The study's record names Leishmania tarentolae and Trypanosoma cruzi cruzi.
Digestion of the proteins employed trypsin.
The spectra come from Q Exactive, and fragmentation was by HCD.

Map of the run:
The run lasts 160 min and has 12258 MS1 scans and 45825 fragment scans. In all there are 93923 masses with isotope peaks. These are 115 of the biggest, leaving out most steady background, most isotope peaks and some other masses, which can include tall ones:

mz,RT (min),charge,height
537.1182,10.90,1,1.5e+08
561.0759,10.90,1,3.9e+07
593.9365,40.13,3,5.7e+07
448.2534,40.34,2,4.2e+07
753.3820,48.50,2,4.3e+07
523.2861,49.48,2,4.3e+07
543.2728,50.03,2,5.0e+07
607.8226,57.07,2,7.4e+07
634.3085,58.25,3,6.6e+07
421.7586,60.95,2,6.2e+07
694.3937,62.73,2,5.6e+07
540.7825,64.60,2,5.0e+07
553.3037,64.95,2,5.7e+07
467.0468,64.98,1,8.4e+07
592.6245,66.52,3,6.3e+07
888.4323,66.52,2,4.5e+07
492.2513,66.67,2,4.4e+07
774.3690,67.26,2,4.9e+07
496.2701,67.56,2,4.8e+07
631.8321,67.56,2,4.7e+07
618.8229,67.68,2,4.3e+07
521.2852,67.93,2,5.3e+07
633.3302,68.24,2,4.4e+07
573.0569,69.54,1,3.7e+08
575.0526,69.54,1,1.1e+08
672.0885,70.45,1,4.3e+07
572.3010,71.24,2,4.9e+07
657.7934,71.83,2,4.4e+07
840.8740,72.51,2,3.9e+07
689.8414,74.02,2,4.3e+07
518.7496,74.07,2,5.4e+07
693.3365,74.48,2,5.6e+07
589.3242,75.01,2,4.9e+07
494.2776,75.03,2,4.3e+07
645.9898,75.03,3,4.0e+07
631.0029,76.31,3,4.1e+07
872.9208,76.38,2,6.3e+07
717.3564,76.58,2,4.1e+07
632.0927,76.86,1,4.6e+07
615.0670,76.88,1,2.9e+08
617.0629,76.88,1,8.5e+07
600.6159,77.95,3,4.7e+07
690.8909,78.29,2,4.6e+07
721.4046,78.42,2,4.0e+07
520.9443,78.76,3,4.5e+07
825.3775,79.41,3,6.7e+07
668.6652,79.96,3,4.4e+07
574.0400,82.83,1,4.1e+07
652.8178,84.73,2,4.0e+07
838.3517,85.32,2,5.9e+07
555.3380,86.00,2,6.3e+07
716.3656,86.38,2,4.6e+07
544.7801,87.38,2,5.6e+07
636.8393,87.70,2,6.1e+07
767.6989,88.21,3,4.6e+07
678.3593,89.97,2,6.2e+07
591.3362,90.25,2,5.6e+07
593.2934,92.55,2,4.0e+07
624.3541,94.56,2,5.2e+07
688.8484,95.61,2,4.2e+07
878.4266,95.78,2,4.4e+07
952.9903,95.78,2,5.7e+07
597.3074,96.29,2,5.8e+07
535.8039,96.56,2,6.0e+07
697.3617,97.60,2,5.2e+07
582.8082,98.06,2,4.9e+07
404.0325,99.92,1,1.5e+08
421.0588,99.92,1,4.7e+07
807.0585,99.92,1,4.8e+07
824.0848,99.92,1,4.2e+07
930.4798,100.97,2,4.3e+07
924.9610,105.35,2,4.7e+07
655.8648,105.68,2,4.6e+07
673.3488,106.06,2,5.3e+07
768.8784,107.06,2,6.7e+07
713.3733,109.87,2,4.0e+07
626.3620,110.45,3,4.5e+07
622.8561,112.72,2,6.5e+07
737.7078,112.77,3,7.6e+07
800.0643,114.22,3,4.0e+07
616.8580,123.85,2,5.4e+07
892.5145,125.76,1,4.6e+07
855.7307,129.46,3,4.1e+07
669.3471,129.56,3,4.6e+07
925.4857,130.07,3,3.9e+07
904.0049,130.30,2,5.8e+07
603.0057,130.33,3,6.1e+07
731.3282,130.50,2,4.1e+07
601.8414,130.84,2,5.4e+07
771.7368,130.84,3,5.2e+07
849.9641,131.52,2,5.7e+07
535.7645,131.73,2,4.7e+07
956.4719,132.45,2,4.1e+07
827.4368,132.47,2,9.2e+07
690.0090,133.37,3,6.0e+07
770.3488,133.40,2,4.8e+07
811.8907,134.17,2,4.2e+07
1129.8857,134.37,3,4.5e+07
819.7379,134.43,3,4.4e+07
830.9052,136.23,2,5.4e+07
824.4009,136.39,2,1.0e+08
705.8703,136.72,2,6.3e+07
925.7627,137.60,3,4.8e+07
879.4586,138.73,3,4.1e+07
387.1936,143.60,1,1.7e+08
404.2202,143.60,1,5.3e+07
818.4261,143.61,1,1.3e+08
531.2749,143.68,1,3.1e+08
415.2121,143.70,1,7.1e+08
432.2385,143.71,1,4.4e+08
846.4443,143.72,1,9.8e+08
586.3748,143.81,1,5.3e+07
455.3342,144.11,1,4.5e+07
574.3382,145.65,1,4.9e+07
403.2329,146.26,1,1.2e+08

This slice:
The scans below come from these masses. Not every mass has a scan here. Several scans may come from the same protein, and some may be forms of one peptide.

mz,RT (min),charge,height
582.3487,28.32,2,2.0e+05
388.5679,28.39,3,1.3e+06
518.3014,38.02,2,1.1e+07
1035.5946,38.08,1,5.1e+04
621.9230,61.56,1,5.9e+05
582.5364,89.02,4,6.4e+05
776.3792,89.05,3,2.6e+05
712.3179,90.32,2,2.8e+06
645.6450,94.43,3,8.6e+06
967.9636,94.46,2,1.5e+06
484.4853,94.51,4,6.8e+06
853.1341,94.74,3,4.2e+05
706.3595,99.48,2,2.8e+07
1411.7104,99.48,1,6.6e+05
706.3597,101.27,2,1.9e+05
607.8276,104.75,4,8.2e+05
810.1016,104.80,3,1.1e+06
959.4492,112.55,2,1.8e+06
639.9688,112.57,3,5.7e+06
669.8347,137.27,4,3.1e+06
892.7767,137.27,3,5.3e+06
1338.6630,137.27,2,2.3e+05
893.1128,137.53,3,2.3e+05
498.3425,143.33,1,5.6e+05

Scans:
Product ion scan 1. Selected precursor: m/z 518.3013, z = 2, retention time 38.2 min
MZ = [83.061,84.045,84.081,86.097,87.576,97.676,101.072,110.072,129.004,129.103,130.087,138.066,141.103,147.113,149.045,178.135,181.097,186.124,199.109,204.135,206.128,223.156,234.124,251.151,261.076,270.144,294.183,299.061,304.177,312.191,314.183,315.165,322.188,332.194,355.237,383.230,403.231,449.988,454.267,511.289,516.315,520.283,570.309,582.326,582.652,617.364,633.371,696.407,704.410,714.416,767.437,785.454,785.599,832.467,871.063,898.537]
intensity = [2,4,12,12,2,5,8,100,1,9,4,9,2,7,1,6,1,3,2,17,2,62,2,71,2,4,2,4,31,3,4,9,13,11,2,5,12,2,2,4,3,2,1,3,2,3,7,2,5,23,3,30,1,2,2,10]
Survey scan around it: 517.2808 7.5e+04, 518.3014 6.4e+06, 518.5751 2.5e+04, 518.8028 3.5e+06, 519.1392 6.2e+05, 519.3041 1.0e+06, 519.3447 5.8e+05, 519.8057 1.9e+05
Peak labels:
147.113 y1
204.135 y2
332.194 y3
403.231 y4
516.315 y5
617.364 y6
714.416 y7
785.454 y8
898.537 y9
251.151 b2
322.188 b3
633.371 b6
704.410 b7
832.467 b8
129.103 y1-H2O
130.087 y1-NH3
186.124 y2-H2O
314.183 y3-H2O
315.165 y3-NH3
696.407 y7-H2O
767.437 y8-H2O
304.177 b3-H2O
223.156 a2
181.097 internal PT-H2O
199.109 internal PT
270.144 internal APT
294.183 internal PTL-H2O
312.191 internal PTL
383.230 internal LAPT
511.289 internal PTLAQ
84.045 imm. Q-NH3
84.081 imm. K-NH3
86.097 imm. L/I
101.072 imm. Q
110.072 imm. H
Hits:
1. HLAPTLAQGK [99%]
Protein: Trichohyalin (LtaPh_2210000, A0A640KG94)

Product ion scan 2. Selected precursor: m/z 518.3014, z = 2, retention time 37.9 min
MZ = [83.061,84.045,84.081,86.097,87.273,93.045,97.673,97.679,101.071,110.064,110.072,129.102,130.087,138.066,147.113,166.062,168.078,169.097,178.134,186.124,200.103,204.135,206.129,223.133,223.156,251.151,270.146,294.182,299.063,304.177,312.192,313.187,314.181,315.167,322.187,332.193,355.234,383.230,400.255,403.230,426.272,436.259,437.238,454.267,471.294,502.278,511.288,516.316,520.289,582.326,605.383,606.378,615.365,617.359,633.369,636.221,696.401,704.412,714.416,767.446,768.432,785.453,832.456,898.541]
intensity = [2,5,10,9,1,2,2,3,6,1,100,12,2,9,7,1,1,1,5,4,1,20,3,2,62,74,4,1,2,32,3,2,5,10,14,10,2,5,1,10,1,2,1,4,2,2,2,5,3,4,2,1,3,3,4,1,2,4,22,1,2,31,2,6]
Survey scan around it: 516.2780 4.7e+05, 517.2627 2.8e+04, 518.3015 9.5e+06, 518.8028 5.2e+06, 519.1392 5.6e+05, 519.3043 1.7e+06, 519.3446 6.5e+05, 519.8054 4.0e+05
The same precursor as scan 1 and at about the same time. Recurring here: that scan's y2, y3, y4, y5, y6, y7, y8 and y9.
Peak labels:
147.113 y1
204.135 y2
332.193 y3
403.230 y4
516.316 y5
617.359 y6
714.416 y7
785.453 y8
898.541 y9
251.151 b2
322.187 b3
520.289 b5
633.369 b6
704.412 b7
129.102 y1-H2O
130.087 y1-NH3
186.124 y2-H2O
314.181 y3-H2O
315.167 y3-NH3
696.401 y7-H2O
767.446 y8-H2O
768.432 y8-NH3
304.177 b3-H2O
502.278 b5-H2O
615.365 b6-H2O
223.156 a2
169.097 internal AP
200.103 internal AQ
270.146 internal APT
294.182 internal PTL-H2O
312.192 internal PTL
313.187 internal LAQ
383.230 internal LAPT
511.288 internal PTLAQ
84.045 imm. Q-NH3
84.081 imm. K-NH3
86.097 imm. L/I
101.071 imm. Q
110.072 imm. H
Hits:
1. HLAPTLAQGK [99%]
Protein: Trichohyalin (LtaPh_2210000, A0A640KG94)

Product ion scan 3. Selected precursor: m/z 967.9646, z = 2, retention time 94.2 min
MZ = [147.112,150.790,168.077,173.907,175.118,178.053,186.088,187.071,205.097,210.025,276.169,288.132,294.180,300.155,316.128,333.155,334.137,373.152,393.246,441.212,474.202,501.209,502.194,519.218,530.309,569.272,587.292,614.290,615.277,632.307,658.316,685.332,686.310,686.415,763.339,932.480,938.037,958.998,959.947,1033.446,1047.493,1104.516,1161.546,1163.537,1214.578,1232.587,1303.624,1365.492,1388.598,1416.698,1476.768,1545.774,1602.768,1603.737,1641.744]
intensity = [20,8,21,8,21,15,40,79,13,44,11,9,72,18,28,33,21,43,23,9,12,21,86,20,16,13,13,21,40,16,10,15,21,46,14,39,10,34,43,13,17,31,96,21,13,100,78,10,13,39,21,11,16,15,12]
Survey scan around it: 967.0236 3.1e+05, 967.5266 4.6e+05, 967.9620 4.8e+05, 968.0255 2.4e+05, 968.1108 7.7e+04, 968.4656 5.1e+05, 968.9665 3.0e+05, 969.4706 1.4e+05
Peak labels:
147.112 y1
294.180 y2
393.246 y3
530.309 y4
686.415 y5
932.480 y7
1047.493 y8
1104.516 y9
1161.546 y10
1232.587 y11
1303.624 y12
1416.698 y13
1545.774 y14
1602.768 y15
186.088 b2
333.155 b3
519.218 b5
632.307 b6
1641.744 b16
276.169 y2-H2O
1214.578 y11-H2O
168.077 b2-H2O
316.128 b3-NH3
373.152 b4-NH3
501.209 b5-H2O
502.194 b5-NH3
614.290 b6-H2O
615.277 b6-NH3
685.332 b7-H2O
686.310 b7-NH3
1388.598 b14-NH3
763.339 b15-NH3^2+
187.071 internal GE
205.097 internal GF
300.155 internal GEL
334.137 internal FGE
Hits:
1. QGFGELAAGGDMDRHVFK [99%]
Protein: Trichohyalin (LtaPh_2210000, A0A640KG94)

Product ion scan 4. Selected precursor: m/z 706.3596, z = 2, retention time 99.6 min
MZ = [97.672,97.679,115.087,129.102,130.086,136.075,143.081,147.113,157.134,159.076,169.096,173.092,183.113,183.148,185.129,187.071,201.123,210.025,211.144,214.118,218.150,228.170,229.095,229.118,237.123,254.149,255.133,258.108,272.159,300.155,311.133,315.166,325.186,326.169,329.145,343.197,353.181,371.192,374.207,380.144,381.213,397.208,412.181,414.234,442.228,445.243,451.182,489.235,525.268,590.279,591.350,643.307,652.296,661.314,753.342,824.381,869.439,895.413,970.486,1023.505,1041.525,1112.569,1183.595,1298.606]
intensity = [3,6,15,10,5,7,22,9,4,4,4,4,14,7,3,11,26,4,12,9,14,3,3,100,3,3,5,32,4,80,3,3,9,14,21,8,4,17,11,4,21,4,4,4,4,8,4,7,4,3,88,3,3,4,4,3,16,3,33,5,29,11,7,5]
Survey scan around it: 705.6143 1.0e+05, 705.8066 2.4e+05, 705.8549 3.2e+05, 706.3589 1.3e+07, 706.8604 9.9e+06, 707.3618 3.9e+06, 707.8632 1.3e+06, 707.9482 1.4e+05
Peak labels:
147.113 y1
218.150 y2
381.213 y3
591.350 y5
869.439 y7
970.486 y8
1041.525 y9
1112.569 y10
1183.595 y11
229.118 b2
300.155 b3
371.192 b4
442.228 b5
129.102 y1-H2O
130.086 y1-NH3
1023.505 y9-H2O
353.181 b4-H2O
525.268 b6-H2O
201.123 a2
272.159 a3
343.197 a4
414.234 a5
115.087 internal AA-CO
143.081 internal AA
159.076 internal DA-CO
173.092 internal AT
183.148 internal PL-CO
187.071 internal DA
211.144 internal PL
214.118 internal AAA
258.108 internal DAA
315.166 internal AAAT
326.169 internal DPL
329.145 internal DAAA
374.207 internal PLY
380.144 internal TYD
445.243 internal PLYA
451.182 internal ATYD
489.235 internal YDPL
136.075 imm. Y
Hits:
1. LDAAATYDPLYAK [99%]
Protein: Trichohyalin (LtaPh_2210000, A0A640KG94)

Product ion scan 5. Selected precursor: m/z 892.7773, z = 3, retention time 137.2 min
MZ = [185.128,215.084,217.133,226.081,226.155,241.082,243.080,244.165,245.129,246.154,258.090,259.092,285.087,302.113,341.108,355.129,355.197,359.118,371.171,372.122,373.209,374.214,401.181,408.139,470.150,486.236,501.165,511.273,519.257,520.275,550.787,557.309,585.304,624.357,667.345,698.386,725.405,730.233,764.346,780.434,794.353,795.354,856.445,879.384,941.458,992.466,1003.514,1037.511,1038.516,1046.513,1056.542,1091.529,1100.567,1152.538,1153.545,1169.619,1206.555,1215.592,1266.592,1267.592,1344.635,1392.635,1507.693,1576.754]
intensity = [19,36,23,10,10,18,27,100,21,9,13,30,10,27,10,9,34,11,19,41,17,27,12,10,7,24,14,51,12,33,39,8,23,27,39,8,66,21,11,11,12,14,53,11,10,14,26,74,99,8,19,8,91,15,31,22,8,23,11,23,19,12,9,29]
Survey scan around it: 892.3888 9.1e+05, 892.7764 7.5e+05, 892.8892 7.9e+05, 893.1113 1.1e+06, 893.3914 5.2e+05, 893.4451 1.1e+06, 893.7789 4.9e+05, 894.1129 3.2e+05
Peak labels:
246.154 y2
374.214 y3
511.273 y4
624.357 y5
725.405 y6
856.445 y7
1003.514 y8
1100.567 y9
550.787 y9^2+
1215.592 y10
1344.635 y11
1507.693 y12
1046.513 y17^2+
185.128 b2
486.236 b4
585.304 b5
698.386 b6
1056.542 b9
1169.619 b10
1576.754 b13
1037.511 y17-H2O^2+
1038.516 b9-H2O
557.309 a5
217.133 internal PF-CO
245.129 internal PF
302.113 internal WD
401.181 internal WDV
408.139 internal YED
Hits:
1. ALWDVIDKDLYEDPFMTIHQAR [99%]
Protein: Trichohyalin (LtaPh_2210000, A0A640KG94)
Probably co-isolated: C[+57.0215]VEENDPC[+57.0215]LFFEPK (2+, m/z 892.39): y2 244.165, y3 373.209, y4 520.275, y5 667.345, y6 780.434, y9 1152.538

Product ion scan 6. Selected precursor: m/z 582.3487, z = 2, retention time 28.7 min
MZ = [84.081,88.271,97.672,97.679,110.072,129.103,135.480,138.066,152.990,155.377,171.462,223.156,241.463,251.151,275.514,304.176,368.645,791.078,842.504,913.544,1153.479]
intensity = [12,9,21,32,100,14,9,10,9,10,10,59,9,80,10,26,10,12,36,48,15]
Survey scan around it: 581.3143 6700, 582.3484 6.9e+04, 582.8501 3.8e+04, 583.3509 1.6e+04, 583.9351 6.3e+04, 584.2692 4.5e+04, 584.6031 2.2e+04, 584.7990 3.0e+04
Compared with scan 2, this peptide measures about 128.09 Da heavier. Recurring here: that scan's b2. Moved by the same mass: scan 2's y7 to 842.504 (y8 here), y8 to 913.544 (y9 here).
Peak labels:
842.504 y8
913.544 y9
251.151 b2
129.103 y1-H2O
304.176 b3-H2O
223.156 a2
84.081 imm. K-NH3
110.072 imm. H
Hits:
1. HLAPTLAQGKK [60%]
Protein: Trichohyalin (LtaPh_2210000, A0A640KG94), if the peptide is right

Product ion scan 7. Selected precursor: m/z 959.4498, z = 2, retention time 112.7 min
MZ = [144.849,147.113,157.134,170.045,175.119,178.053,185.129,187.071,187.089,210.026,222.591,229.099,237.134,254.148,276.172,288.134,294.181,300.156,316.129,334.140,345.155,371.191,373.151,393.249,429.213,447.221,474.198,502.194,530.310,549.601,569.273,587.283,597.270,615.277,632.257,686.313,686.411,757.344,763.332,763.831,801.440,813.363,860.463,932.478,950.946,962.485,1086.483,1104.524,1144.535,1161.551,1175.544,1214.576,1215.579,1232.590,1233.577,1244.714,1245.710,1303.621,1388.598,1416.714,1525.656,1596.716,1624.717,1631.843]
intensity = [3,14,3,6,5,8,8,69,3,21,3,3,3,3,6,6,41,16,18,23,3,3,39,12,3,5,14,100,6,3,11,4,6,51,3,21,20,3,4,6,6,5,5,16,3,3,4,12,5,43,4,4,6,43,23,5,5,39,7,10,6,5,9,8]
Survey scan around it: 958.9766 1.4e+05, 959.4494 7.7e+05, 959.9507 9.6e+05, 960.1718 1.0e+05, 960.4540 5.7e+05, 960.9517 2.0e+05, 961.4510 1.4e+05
Against scan 3, the neutral mass is about 17.03 Da lighter. Recurring here: scan 3's y4, y5, y7, y9, y10, y11, y12 and y13. Moved by the same mass: that scan's b3 to 316.129, b5 to 502.194, b6 to 615.277, b16 to 1624.717.
Peak labels:
147.113 y1
294.181 y2
393.249 y3
530.310 y4
686.411 y5
801.440 y6
932.478 y7
1104.524 y9
1161.551 y10
1232.590 y11
1303.621 y12
1416.714 y13
316.129 b3
373.151 b4
502.194 b5
615.277 b6
686.313 b7
757.344 b8
1388.598 b14
1525.656 b15
763.332 b15^2+
1624.717 b16
276.172 y2-H2O
1144.535 y10-NH3
1214.576 y11-H2O
597.270 b6-H2O
288.134 a3
345.155 a4
474.198 a5
587.283 a6
1596.716 a16
950.946 precursor-NH3^2+
157.134 internal LA-CO
185.129 internal LA
187.071 internal GE
237.134 internal HV
300.156 internal GEL
334.140 internal FGE
371.191 internal GELA
447.221 internal FGEL
763.831 b15^2+ isotope
1215.579 y11-H2O isotope
Hits:
1. [-17.0265]-QGFGELAAGGDMDRHVFK [99%]
Protein: Trichohyalin (LtaPh_2210000, A0A640KG94)

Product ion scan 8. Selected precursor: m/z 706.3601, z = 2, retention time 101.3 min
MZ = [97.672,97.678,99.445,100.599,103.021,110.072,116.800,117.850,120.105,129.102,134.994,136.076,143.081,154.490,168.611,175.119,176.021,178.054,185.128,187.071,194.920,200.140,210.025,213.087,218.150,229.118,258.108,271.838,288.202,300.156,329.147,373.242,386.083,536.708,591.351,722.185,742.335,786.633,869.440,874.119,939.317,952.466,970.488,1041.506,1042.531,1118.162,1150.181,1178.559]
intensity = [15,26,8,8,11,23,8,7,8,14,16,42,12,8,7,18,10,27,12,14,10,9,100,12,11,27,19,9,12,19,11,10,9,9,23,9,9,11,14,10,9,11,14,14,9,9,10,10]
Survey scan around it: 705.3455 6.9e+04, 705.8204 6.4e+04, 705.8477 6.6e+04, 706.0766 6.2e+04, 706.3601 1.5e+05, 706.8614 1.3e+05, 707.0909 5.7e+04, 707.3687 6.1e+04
The same precursor as scan 4, but 2 min later. The peaks in common include that scan's b2, b3, y2, y5, y7 and y8.
Peak labels:
218.150 y2
591.351 y5
869.440 y7
970.488 y8
229.118 b2
300.156 b3
129.102 y1-H2O
200.140 y2-H2O
258.108 internal DAA
329.147 internal DAAA
136.076 imm. Y
Hits:
1. LDAAATYDPLYAK [99%]
Protein: Trichohyalin (LtaPh_2210000, A0A640KG94)

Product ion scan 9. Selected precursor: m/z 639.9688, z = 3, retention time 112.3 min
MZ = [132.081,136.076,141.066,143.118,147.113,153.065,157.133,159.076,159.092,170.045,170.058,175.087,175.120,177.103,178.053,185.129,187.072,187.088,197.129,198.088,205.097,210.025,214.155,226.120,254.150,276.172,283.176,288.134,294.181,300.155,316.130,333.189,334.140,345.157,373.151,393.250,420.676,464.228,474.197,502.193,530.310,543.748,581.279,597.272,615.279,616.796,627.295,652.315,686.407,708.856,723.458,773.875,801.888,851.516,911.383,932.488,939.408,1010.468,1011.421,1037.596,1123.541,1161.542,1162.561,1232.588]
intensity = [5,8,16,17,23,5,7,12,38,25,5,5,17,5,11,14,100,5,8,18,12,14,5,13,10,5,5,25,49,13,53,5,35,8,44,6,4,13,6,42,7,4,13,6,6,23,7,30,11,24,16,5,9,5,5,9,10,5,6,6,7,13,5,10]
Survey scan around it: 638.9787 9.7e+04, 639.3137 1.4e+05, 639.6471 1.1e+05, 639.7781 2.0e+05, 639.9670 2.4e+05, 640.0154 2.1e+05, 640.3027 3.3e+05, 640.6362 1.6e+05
The same neutral mass as scan 7, at another charge and at about the same time. Recurring here: that scan's b6, y1, y2, y3, y4, y5, y10 and y11.
Peak labels:
147.113 y1
294.181 y2
393.250 y3
197.129 y3^2+
530.310 y4
686.407 y5
1161.542 y10
581.279 y10^2+
1232.588 y11
616.796 y11^2+
652.315 y12^2+
708.856 y13^2+
801.888 y15^2+
316.130 b3
373.151 b4
502.193 b5
615.279 b6
276.172 y2-H2O
597.272 b6-H2O
141.066 a2
288.134 a3
345.157 a4
474.197 a5
157.133 internal LA-CO
159.076 internal GE-CO
177.103 internal GF-CO
185.129 internal LA
187.072 internal GE
205.097 internal GF
300.155 internal GEL
334.140 internal FGE
Hits:
1. [-17.0265]-QGFGELAAGGDMDRHVFK [99%]
Protein: Trichohyalin (LtaPh_2210000, A0A640KG94)

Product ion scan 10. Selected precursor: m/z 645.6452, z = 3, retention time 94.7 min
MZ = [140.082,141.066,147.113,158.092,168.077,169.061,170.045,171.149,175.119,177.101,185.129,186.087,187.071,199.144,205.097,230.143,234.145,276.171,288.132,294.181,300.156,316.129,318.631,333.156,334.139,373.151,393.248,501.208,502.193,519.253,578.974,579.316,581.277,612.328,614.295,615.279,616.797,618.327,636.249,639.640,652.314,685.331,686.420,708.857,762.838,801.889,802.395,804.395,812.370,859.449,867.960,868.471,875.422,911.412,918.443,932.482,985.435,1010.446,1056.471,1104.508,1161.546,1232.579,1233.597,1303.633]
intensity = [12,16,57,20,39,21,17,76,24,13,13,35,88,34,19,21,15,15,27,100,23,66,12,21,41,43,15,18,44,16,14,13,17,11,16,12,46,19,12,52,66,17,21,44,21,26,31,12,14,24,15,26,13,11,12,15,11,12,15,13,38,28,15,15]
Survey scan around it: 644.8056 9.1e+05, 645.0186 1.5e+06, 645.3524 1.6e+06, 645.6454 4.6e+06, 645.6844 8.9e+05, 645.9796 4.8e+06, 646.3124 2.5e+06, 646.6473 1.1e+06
The same neutral mass as scan 3, at another charge and at about the same time. Recurring here: scan 3's b3, y1, y2, y3, y7, y10, y11 and y12.
Peak labels:
147.113 y1
294.181 y2
393.248 y3
932.482 y7
1161.546 y10
581.277 y10^2+
1232.579 y11
616.797 y11^2+
1303.633 y12
652.314 y12^2+
708.857 y13^2+
801.889 y15^2+
875.422 y16^2+
186.087 b2
333.156 b3
276.171 y2-H2O
168.077 b2-H2O
169.061 b2-NH3
316.129 b3-NH3
373.151 b4-NH3
501.208 b5-H2O
502.193 b5-NH3
614.295 b6-H2O
615.279 b6-NH3
685.331 b7-H2O
985.435 b11-H2O
762.838 b15-H2O^2+
812.370 b16-H2O^2+
158.092 a2
639.640 precursor-H2O^3+
177.101 internal GF-CO
185.129 internal LA
187.071 internal GE
205.097 internal GF
300.156 internal GEL
334.139 internal FGE
802.395 y15^2+ isotope
Hits:
1. QGFGELAAGGDMDRHVFK [99%]
Protein: Trichohyalin (LtaPh_2210000, A0A640KG94)

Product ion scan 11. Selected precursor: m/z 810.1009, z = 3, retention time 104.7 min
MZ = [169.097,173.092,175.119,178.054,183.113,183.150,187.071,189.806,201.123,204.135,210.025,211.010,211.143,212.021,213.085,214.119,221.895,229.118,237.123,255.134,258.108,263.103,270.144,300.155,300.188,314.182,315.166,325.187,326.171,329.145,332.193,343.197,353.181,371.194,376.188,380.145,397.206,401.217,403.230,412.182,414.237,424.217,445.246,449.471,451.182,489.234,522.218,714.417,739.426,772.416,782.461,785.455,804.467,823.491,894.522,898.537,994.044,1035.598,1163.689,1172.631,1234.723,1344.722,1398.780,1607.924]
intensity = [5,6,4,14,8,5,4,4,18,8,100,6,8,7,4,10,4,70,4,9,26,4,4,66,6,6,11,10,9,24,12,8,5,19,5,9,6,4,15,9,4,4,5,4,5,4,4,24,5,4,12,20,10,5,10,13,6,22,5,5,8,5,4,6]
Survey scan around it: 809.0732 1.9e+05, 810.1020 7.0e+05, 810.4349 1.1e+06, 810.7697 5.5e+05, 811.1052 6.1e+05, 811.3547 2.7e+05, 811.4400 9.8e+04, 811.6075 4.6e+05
Compared with scan 8, this peptide measures about 1016.58 Da heavier. The peaks in common include that scan's b2 and b3. Shifted by that mass: scan 8's y2 to 1234.723 (y12 here), y5 to 1607.924 (y15 here).
Peak labels:
204.135 y2
332.193 y3
403.230 y4
714.417 y7
785.455 y8
898.537 y9
1035.598 y10
1163.689 y11
1234.723 y12
1607.924 y15
804.467 y15^2+
994.044 y18^2+
229.118 b2
300.155 b3
371.194 b4
314.182 y3-H2O
315.166 y3-NH3
353.181 b4-H2O
424.217 b5-H2O
201.123 a2
343.197 a4
169.097 internal AP
173.092 internal AT
183.150 internal PL-CO
187.071 internal DA
211.143 internal PL
214.119 internal AAA
258.108 internal DAA
270.144 internal APT
326.171 internal DPL
329.145 internal DAAA
380.145 internal TYD
414.237 internal TLAQ
445.246 internal PLYA
451.182 internal ATYD
489.234 internal YDPL
Hits:
1. LDAAATYDPLYAKHLAPTLAQGK [99%]
Protein: Trichohyalin (LtaPh_2210000, A0A640KG94)

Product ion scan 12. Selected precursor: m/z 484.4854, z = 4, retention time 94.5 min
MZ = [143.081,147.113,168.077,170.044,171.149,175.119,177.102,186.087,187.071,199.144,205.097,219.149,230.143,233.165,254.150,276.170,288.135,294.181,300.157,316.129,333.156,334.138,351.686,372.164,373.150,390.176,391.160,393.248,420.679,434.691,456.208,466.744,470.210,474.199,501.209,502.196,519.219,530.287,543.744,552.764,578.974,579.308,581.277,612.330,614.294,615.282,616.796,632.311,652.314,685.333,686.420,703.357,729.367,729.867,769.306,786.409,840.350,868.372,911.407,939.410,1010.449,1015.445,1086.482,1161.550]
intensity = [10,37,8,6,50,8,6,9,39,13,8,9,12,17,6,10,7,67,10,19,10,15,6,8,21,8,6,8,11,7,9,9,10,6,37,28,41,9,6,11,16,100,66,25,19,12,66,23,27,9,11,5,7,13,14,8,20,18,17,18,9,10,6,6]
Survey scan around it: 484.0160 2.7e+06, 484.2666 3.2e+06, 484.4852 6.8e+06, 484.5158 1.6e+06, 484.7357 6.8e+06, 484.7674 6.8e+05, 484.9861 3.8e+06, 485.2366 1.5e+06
Same neutral mass as scan 10, in a different charge state and at about the same time. Recurring here: that scan's b3, y1, y2, y3, y10, y10^2+, y11^2+ and y12^2+.
Peak labels:
147.113 y1
294.181 y2
393.248 y3
466.744 y7^2+
552.764 y9^2+
1161.550 y10
581.277 y10^2+
616.796 y11^2+
652.314 y12^2+
186.087 b2
333.156 b3
390.176 b4
519.219 b5
276.170 y2-H2O
168.077 b2-H2O
316.129 b3-NH3
372.164 b4-H2O
373.150 b4-NH3
501.209 b5-H2O
502.196 b5-NH3
614.294 b6-H2O
615.282 b6-NH3
685.333 b7-H2O
143.081 internal AA
177.102 internal GF-CO
187.071 internal GE
205.097 internal GF
300.157 internal GEL
334.138 internal FGE
391.160 internal GFGE
Hits:
1. QGFGELAAGGDMDRHVFK [99%]
Protein: Trichohyalin (LtaPh_2210000, A0A640KG94)

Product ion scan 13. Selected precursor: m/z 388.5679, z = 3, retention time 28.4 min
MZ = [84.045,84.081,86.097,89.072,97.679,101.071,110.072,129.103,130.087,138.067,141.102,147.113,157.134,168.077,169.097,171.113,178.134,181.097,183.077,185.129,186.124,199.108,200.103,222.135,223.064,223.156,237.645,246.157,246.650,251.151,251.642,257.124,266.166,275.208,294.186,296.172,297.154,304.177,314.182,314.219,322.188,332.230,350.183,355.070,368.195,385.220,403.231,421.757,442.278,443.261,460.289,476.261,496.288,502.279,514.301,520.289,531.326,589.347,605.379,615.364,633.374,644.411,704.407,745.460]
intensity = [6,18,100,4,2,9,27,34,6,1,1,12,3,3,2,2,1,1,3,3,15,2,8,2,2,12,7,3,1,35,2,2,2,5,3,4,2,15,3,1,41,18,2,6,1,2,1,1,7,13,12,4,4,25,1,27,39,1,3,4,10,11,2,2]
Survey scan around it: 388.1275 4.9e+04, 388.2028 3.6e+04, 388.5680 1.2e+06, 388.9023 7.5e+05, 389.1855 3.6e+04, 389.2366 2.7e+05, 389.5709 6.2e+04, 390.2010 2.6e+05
Against scan 2, this peptide measures about 128.09 Da heavier. The peaks in common include that scan's b2, b3, b5, b6, b7 and y1. Shifted by that mass: scan 2's y2 to 332.230 (y3 here), y3 to 460.289 (y4 here), y4 to 531.326 (y5 here), y5 to 644.411 (y6 here), y6 to 745.460 (y7 here).
Peak labels:
147.113 y1
275.208 y2
332.230 y3
460.289 y4
531.326 y5
266.166 y5^2+
644.411 y6
745.460 y7
421.757 y8^2+
251.151 b2
322.188 b3
520.289 b5
633.374 b6
704.407 b7
129.103 y1-H2O
130.087 y1-NH3
314.219 y3-H2O
442.278 y4-H2O
443.261 y4-NH3
222.135 y4-NH3^2+
514.301 y5-NH3
304.177 b3-H2O
502.279 b5-H2O
251.642 b5-H2O^2+
615.364 b6-H2O
223.156 a2
605.379 a6
141.102 internal AP-CO
157.134 internal LA-CO
169.097 internal AP
171.113 internal PT-CO
181.097 internal PT-H2O
185.129 internal LA
186.124 internal GK
199.108 internal PT
200.103 internal AQ
257.124 internal AQG
314.182 internal QGK
385.220 internal AQGK
84.045 imm. Q-NH3
84.081 imm. K-NH3
86.097 imm. L/I
101.071 imm. Q
110.072 imm. H
Hits:
1. HLAPTLAQGKK [99%]
Protein: Trichohyalin (LtaPh_2210000, A0A640KG94)

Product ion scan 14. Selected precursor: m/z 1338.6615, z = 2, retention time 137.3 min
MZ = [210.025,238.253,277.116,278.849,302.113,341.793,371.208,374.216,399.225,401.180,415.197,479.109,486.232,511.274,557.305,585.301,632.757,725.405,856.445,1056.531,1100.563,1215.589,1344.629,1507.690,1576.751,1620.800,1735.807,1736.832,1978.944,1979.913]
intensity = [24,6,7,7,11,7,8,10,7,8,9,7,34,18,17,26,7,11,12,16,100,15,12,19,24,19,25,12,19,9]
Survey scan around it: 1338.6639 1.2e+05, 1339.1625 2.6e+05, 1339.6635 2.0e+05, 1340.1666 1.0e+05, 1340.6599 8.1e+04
The same neutral mass as scan 5, at another charge and at about the same time. The peaks in common include scan 5's y3, y4, y6, y7, y9, y10, y11 and y12.
Peak labels:
374.216 y3
511.274 y4
725.405 y6
856.445 y7
1100.563 y9
1215.589 y10
1344.629 y11
1507.690 y12
1620.800 y13
1735.807 y14
1978.944 y16
371.208 b3
486.232 b4
585.301 b5
1056.531 b9
1576.751 b13
557.305 a5
302.113 internal WD
401.180 internal WDV
415.197 internal LWD
Hits:
1. ALWDVIDKDLYEDPFMTIHQAR [99%]
Protein: Trichohyalin (LtaPh_2210000, A0A640KG94)

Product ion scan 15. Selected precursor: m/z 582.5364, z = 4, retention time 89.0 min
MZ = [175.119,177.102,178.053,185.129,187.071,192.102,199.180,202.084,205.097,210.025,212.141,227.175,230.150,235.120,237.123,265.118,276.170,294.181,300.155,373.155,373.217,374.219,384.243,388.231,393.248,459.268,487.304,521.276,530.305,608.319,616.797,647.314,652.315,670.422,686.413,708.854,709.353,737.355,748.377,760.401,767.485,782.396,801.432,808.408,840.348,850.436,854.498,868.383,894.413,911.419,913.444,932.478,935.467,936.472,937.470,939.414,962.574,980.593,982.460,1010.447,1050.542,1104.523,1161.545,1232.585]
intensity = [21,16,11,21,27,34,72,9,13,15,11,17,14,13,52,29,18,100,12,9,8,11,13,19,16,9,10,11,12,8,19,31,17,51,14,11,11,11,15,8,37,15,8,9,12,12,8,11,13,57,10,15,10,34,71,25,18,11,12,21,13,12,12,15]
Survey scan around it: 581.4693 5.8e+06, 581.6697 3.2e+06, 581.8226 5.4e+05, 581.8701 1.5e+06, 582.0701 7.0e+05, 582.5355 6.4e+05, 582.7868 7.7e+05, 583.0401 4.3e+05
Relative to scan 3, the neutral mass is about 392.20 Da heavier. The peaks in common include scan 3's y2, y3, y4, y5, y7, y9, y10 and y11. Shifted by that mass: that scan's b5 to 911.419 (b8 here).
Peak labels:
294.181 y2
393.248 y3
530.305 y4
686.413 y5
801.432 y6
932.478 y7
1104.523 y9
1161.545 y10
1232.585 y11
616.797 y11^2+
652.315 y12^2+
708.854 y13^2+
265.118 b2
521.276 b4
782.396 b7
911.419 b8
276.170 y2-H2O
894.413 b8-NH3
237.123 a2
300.155 internal GEL
709.353 y13^2+ isotope
Hits:
1. YTKQGFGELAAGGDMDRHVFK [99%]
Protein: Trichohyalin (LtaPh_2210000, A0A640KG94)

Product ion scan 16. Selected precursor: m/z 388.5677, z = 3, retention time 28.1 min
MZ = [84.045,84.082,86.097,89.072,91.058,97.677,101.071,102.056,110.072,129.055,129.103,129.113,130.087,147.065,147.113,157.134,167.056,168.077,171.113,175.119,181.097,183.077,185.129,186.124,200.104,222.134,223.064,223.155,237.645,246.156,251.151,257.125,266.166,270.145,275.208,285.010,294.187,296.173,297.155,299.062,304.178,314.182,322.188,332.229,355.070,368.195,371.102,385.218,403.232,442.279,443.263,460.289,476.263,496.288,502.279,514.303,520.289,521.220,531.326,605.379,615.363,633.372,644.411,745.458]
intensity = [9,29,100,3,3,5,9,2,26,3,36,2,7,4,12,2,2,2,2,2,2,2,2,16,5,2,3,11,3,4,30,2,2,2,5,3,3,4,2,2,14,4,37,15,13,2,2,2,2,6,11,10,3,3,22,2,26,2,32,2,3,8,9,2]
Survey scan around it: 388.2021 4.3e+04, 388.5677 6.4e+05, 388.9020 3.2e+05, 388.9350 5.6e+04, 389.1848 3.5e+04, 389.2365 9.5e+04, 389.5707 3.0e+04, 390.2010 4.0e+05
Same precursor as scan 13 and at about the same time. Shared peaks include scan 13's y1, y2, y3, y4, y5, y5^2+, y6 and y7.
Peak labels:
147.113 y1
275.208 y2
332.229 y3
460.289 y4
531.326 y5
266.166 y5^2+
644.411 y6
745.458 y7
251.151 b2
322.188 b3
520.289 b5
633.372 b6
129.103 y1-H2O
130.087 y1-NH3
442.279 y4-H2O
443.263 y4-NH3
222.134 y4-NH3^2+
514.303 y5-NH3
304.178 b3-H2O
502.279 b5-H2O
615.363 b6-H2O
223.155 a2
605.379 a6
157.134 internal LA-CO
185.129 internal LA
186.124 internal GK
200.104 internal AQ
257.125 internal AQG
270.145 internal APT
314.182 internal QGK
385.218 internal AQGK
84.045 imm. Q-NH3
84.082 imm. K-NH3
86.097 imm. L/I
101.071 imm. Q
110.072 imm. H
Hits:
1. HLAPTLAQGKK [99%]
Protein: Trichohyalin (LtaPh_2210000, A0A640KG94)

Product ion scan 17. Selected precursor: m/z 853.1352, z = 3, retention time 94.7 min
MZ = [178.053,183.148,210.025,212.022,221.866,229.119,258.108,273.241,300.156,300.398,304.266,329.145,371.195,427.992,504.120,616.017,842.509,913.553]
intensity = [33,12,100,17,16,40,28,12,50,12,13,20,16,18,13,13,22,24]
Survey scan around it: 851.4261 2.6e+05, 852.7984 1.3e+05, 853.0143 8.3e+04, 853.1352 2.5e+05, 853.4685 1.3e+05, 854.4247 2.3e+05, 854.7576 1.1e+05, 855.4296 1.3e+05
Peak labels:
842.509 y8
913.553 y9
229.119 b2
300.156 b3
371.195 b4
258.108 internal DAA
329.145 internal DAAA
Hits:
1. LDAAATYDPLYAKHLAPTLAQGKK via the M+1 peak [60%]
Protein: Trichohyalin (LtaPh_2210000, A0A640KG94), if the peptide is right

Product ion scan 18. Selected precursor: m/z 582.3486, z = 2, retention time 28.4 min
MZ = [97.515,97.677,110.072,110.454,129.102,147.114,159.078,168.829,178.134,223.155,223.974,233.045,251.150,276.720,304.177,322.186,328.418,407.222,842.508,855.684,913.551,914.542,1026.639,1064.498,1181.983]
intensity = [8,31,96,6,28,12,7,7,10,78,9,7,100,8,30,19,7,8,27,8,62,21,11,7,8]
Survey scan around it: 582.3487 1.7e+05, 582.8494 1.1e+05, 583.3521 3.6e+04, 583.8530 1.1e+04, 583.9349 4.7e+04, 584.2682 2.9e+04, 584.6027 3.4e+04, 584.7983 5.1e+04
The same neutral mass as scan 13, at another charge and at about the same time. The peaks in common include scan 13's b2, b3 and y1.
Peak labels:
147.114 y1
842.508 y8
913.551 y9
1026.639 y10
251.150 b2
322.186 b3
129.102 y1-H2O
304.177 b3-H2O
223.155 a2
110.072 imm. H
Hits:
1. HLAPTLAQGKK [90%]
Protein: Trichohyalin (LtaPh_2210000, A0A640KG94)

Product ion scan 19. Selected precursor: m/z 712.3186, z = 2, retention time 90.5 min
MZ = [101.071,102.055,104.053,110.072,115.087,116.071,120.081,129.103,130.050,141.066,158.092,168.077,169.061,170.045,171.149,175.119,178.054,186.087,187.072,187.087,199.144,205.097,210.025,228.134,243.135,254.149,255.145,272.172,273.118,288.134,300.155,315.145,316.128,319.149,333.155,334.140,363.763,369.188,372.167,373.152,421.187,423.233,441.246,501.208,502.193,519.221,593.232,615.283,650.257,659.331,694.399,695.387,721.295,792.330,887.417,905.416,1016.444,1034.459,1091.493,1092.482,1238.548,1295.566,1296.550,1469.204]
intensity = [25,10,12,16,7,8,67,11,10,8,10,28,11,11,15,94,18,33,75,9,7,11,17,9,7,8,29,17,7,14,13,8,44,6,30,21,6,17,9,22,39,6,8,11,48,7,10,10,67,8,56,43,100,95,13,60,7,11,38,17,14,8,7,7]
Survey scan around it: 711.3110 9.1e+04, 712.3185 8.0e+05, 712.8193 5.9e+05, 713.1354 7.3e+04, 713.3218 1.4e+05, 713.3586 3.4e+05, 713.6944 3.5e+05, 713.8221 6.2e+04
Compared with scan 12, this peptide measures about 511.29 Da lighter. Recurring here: that scan's b2, b3 and b5. Shifted by that mass: scan 12's y10 to 650.257 (y6 here).
Peak labels:
175.119 y1
421.187 y3
593.232 y5
650.257 y6
721.295 y7
792.330 y8
905.416 y9
1034.459 y10
1238.548 y12
1295.566 y13
186.087 b2
333.155 b3
519.221 b5
273.118 y2-NH3
1016.444 y10-H2O
168.077 b2-H2O
169.061 b2-NH3
315.145 b3-H2O
316.128 b3-NH3
372.167 b4-H2O
373.152 b4-NH3
501.208 b5-H2O
502.193 b5-NH3
615.283 b6-NH3
101.071 a1
158.092 a2
187.072 internal GE
205.097 internal GF
243.135 internal EL
300.155 internal GEL
334.140 internal FGE
102.055 imm. E
104.053 imm. M
120.081 imm. F
Hits:
1. QGFGELAAGGDMDR [99%]
Protein: Trichohyalin (LtaPh_2210000, A0A640KG94)

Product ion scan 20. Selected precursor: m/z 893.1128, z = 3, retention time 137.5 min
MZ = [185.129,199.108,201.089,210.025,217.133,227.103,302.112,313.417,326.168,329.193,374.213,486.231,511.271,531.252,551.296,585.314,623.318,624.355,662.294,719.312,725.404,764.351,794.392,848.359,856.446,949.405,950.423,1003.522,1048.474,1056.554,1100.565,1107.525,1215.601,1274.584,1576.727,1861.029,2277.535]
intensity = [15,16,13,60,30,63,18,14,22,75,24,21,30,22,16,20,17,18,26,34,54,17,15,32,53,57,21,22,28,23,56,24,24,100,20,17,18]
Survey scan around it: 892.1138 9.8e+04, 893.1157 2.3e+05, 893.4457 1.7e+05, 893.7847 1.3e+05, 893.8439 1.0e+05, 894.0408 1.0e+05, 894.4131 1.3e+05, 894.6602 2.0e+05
Peak labels:
374.213 y3
511.271 y4
624.355 y5
725.404 y6
856.446 y7
1003.522 y8
1100.565 y9
1215.601 y10
185.129 b2
486.231 b4
585.314 b5
1056.554 b9
1576.727 b13
Hits:
1. ALWDVIDKDLYEDPFMTIHQAR via the M+1 peak [99%]
Protein: Trichohyalin (LtaPh_2210000, A0A640KG94)

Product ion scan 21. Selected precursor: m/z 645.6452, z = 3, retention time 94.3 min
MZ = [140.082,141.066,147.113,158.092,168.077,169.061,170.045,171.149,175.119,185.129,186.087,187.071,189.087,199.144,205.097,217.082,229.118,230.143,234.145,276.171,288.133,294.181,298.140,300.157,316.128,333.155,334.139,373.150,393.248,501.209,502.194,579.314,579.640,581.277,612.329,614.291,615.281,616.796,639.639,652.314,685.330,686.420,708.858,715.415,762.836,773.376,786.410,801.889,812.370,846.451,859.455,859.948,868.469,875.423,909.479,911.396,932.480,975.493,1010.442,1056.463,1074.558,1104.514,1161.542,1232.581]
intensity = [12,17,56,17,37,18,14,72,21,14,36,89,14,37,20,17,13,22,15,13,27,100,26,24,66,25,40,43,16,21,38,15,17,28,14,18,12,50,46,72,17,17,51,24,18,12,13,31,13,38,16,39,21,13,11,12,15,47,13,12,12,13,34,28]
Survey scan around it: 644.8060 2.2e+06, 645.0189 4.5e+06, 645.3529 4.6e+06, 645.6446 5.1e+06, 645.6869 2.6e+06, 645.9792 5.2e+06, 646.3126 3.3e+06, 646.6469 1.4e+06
The same precursor as scan 10 and at about the same time. Recurring here: that scan's y10, y10^2+, y11, y11^2+, y12^2+, y13^2+, y15^2+ and y16^2+.
Peak labels:
147.113 y1
294.181 y2
393.248 y3
932.480 y7
1104.514 y9
1161.542 y10
581.277 y10^2+
1232.581 y11
616.796 y11^2+
652.314 y12^2+
708.858 y13^2+
773.376 y14^2+
801.889 y15^2+
875.423 y16^2+
186.087 b2
333.155 b3
276.171 y2-H2O
168.077 b2-H2O
169.061 b2-NH3
316.128 b3-NH3
373.150 b4-NH3
501.209 b5-H2O
502.194 b5-NH3
614.291 b6-H2O
615.281 b6-NH3
685.330 b7-H2O
762.836 b15-H2O^2+
812.370 b16-H2O^2+
158.092 a2
639.639 precursor-H2O^3+
185.129 internal LA
187.071 internal GE
205.097 internal GF
300.157 internal GEL
334.139 internal FGE
Hits:
1. QGFGELAAGGDMDRHVFK [99%]
Protein: Trichohyalin (LtaPh_2210000, A0A640KG94)

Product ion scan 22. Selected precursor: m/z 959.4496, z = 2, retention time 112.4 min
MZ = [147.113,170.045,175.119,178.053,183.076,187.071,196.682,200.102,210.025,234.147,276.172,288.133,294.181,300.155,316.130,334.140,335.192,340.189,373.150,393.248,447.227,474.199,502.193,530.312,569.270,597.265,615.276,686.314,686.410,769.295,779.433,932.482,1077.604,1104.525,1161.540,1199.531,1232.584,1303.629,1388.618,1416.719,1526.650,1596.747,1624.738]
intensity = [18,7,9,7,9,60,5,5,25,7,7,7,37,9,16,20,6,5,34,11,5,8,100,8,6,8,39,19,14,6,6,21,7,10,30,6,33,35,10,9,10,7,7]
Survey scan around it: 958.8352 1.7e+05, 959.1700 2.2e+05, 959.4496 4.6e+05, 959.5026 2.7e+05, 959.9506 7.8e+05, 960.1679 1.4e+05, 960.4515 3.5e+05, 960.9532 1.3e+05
Same neutral mass as scan 9, in a different charge state and at about the same time. The peaks in common include scan 9's b6, y1, y2, y3, y4, y5, y10 and y11.
Peak labels:
147.113 y1
294.181 y2
393.248 y3
530.312 y4
686.410 y5
932.482 y7
1104.525 y9
1161.540 y10
1232.584 y11
1303.629 y12
1416.719 y13
316.130 b3
373.150 b4
502.193 b5
615.276 b6
686.314 b7
1624.738 b16
276.172 y2-H2O
597.265 b6-H2O
288.133 a3
474.199 a5
187.071 internal GE
200.102 internal AAG
300.155 internal GEL
334.140 internal FGE
447.227 internal FGEL
Hits:
1. [-17.0265]-QGFGELAAGGDMDRHVFK [99%]
Protein: Trichohyalin (LtaPh_2210000, A0A640KG94)

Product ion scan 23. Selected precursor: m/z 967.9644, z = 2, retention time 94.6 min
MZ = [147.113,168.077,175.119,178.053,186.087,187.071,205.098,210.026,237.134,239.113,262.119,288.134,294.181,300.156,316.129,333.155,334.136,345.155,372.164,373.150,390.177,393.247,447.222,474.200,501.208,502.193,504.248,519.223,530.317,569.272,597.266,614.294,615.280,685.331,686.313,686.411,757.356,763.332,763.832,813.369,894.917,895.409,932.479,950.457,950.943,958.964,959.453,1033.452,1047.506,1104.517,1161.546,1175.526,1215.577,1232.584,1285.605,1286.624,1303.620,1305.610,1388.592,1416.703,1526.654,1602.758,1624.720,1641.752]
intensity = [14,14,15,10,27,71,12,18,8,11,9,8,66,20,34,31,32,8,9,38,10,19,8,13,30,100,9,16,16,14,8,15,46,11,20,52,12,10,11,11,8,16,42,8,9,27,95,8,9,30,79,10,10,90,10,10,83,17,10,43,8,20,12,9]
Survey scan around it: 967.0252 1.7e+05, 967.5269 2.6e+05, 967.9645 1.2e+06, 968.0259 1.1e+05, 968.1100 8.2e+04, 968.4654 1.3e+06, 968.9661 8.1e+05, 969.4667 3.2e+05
The same precursor as scan 3 and at about the same time. Shared peaks include scan 3's y7, y8, y9, y10, y11, y12, y13 and y15.
Peak labels:
147.113 y1
294.181 y2
393.247 y3
686.411 y5
932.479 y7
1047.506 y8
1104.517 y9
1161.546 y10
1232.584 y11
1303.620 y12
1416.703 y13
1602.758 y15
186.087 b2
333.155 b3
390.177 b4
519.223 b5
1641.752 b16
894.917 b17^2+
1285.605 y12-H2O
895.409 y17-NH3^2+
168.077 b2-H2O
316.129 b3-NH3
372.164 b4-H2O
373.150 b4-NH3
501.208 b5-H2O
502.193 b5-NH3
614.294 b6-H2O
615.280 b6-NH3
685.331 b7-H2O
686.313 b7-NH3
757.356 b8-NH3
1388.592 b14-NH3
763.332 b15-NH3^2+
1624.720 b16-NH3
958.964 precursor-H2O^2+
959.453 precursor-NH3^2+
187.071 internal GE
205.098 internal GF
237.134 internal HV
262.119 internal GFG
300.156 internal GEL
447.222 internal FGEL
763.832 b15-NH3^2+ isotope
Hits:
1. QGFGELAAGGDMDRHVFK [99%]
Protein: Trichohyalin (LtaPh_2210000, A0A640KG94)

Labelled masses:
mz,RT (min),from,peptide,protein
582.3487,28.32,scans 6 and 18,HLAPTLAQGKK,Trichohyalin (A0A640KG94)
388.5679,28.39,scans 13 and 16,HLAPTLAQGKK,Trichohyalin (A0A640KG94)
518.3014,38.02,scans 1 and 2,HLAPTLAQGK,Trichohyalin (A0A640KG94)
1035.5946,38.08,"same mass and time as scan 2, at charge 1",HLAPTLAQGK,Trichohyalin (A0A640KG94)
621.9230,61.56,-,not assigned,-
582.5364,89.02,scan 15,YTKQGFGELAAGGDMDRHVFK,Trichohyalin (A0A640KG94)
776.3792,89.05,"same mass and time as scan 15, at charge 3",YTKQGFGELAAGGDMDRHVFK,Trichohyalin (A0A640KG94)
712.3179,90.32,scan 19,QGFGELAAGGDMDR,Trichohyalin (A0A640KG94)
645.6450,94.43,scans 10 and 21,QGFGELAAGGDMDRHVFK,Trichohyalin (A0A640KG94)
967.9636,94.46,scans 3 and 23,QGFGELAAGGDMDRHVFK,Trichohyalin (A0A640KG94)
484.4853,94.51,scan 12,QGFGELAAGGDMDRHVFK,Trichohyalin (A0A640KG94)
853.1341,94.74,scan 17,LDAAATYDPLYAKHLAPTLAQGKK via the M+1 peak (uncertain),"Trichohyalin (A0A640KG94), if the peptide is right"
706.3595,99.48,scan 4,LDAAATYDPLYAK,Trichohyalin (A0A640KG94)
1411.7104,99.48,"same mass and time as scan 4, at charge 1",LDAAATYDPLYAK,Trichohyalin (A0A640KG94)
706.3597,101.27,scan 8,LDAAATYDPLYAK,Trichohyalin (A0A640KG94)
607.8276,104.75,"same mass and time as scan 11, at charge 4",LDAAATYDPLYAKHLAPTLAQGK,Trichohyalin (A0A640KG94)
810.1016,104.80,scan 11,LDAAATYDPLYAKHLAPTLAQGK,Trichohyalin (A0A640KG94)
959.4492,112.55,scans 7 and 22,[-17.0265]-QGFGELAAGGDMDRHVFK,Trichohyalin (A0A640KG94)
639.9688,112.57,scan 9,[-17.0265]-QGFGELAAGGDMDRHVFK,Trichohyalin (A0A640KG94)
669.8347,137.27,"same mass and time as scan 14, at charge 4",ALWDVIDKDLYEDPFMTIHQAR,Trichohyalin (A0A640KG94)
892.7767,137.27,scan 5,ALWDVIDKDLYEDPFMTIHQAR,Trichohyalin (A0A640KG94)
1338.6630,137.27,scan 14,ALWDVIDKDLYEDPFMTIHQAR,Trichohyalin (A0A640KG94)
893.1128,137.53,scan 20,ALWDVIDKDLYEDPFMTIHQAR via the M+1 peak,Trichohyalin (A0A640KG94)
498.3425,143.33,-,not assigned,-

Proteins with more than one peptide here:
- Scans 1, 2, 3, 4, 5, 7, 8, 9, 10, 11, 12, 13, 14, 15, 16, 18, 19, 20, 21, 22 and 23: 8 peptides of Trichohyalin (LtaPh_2210000, A0A640KG94). These scans cover residues 459-525 of its 678 residues. Scans 6 and 17 may belong here too.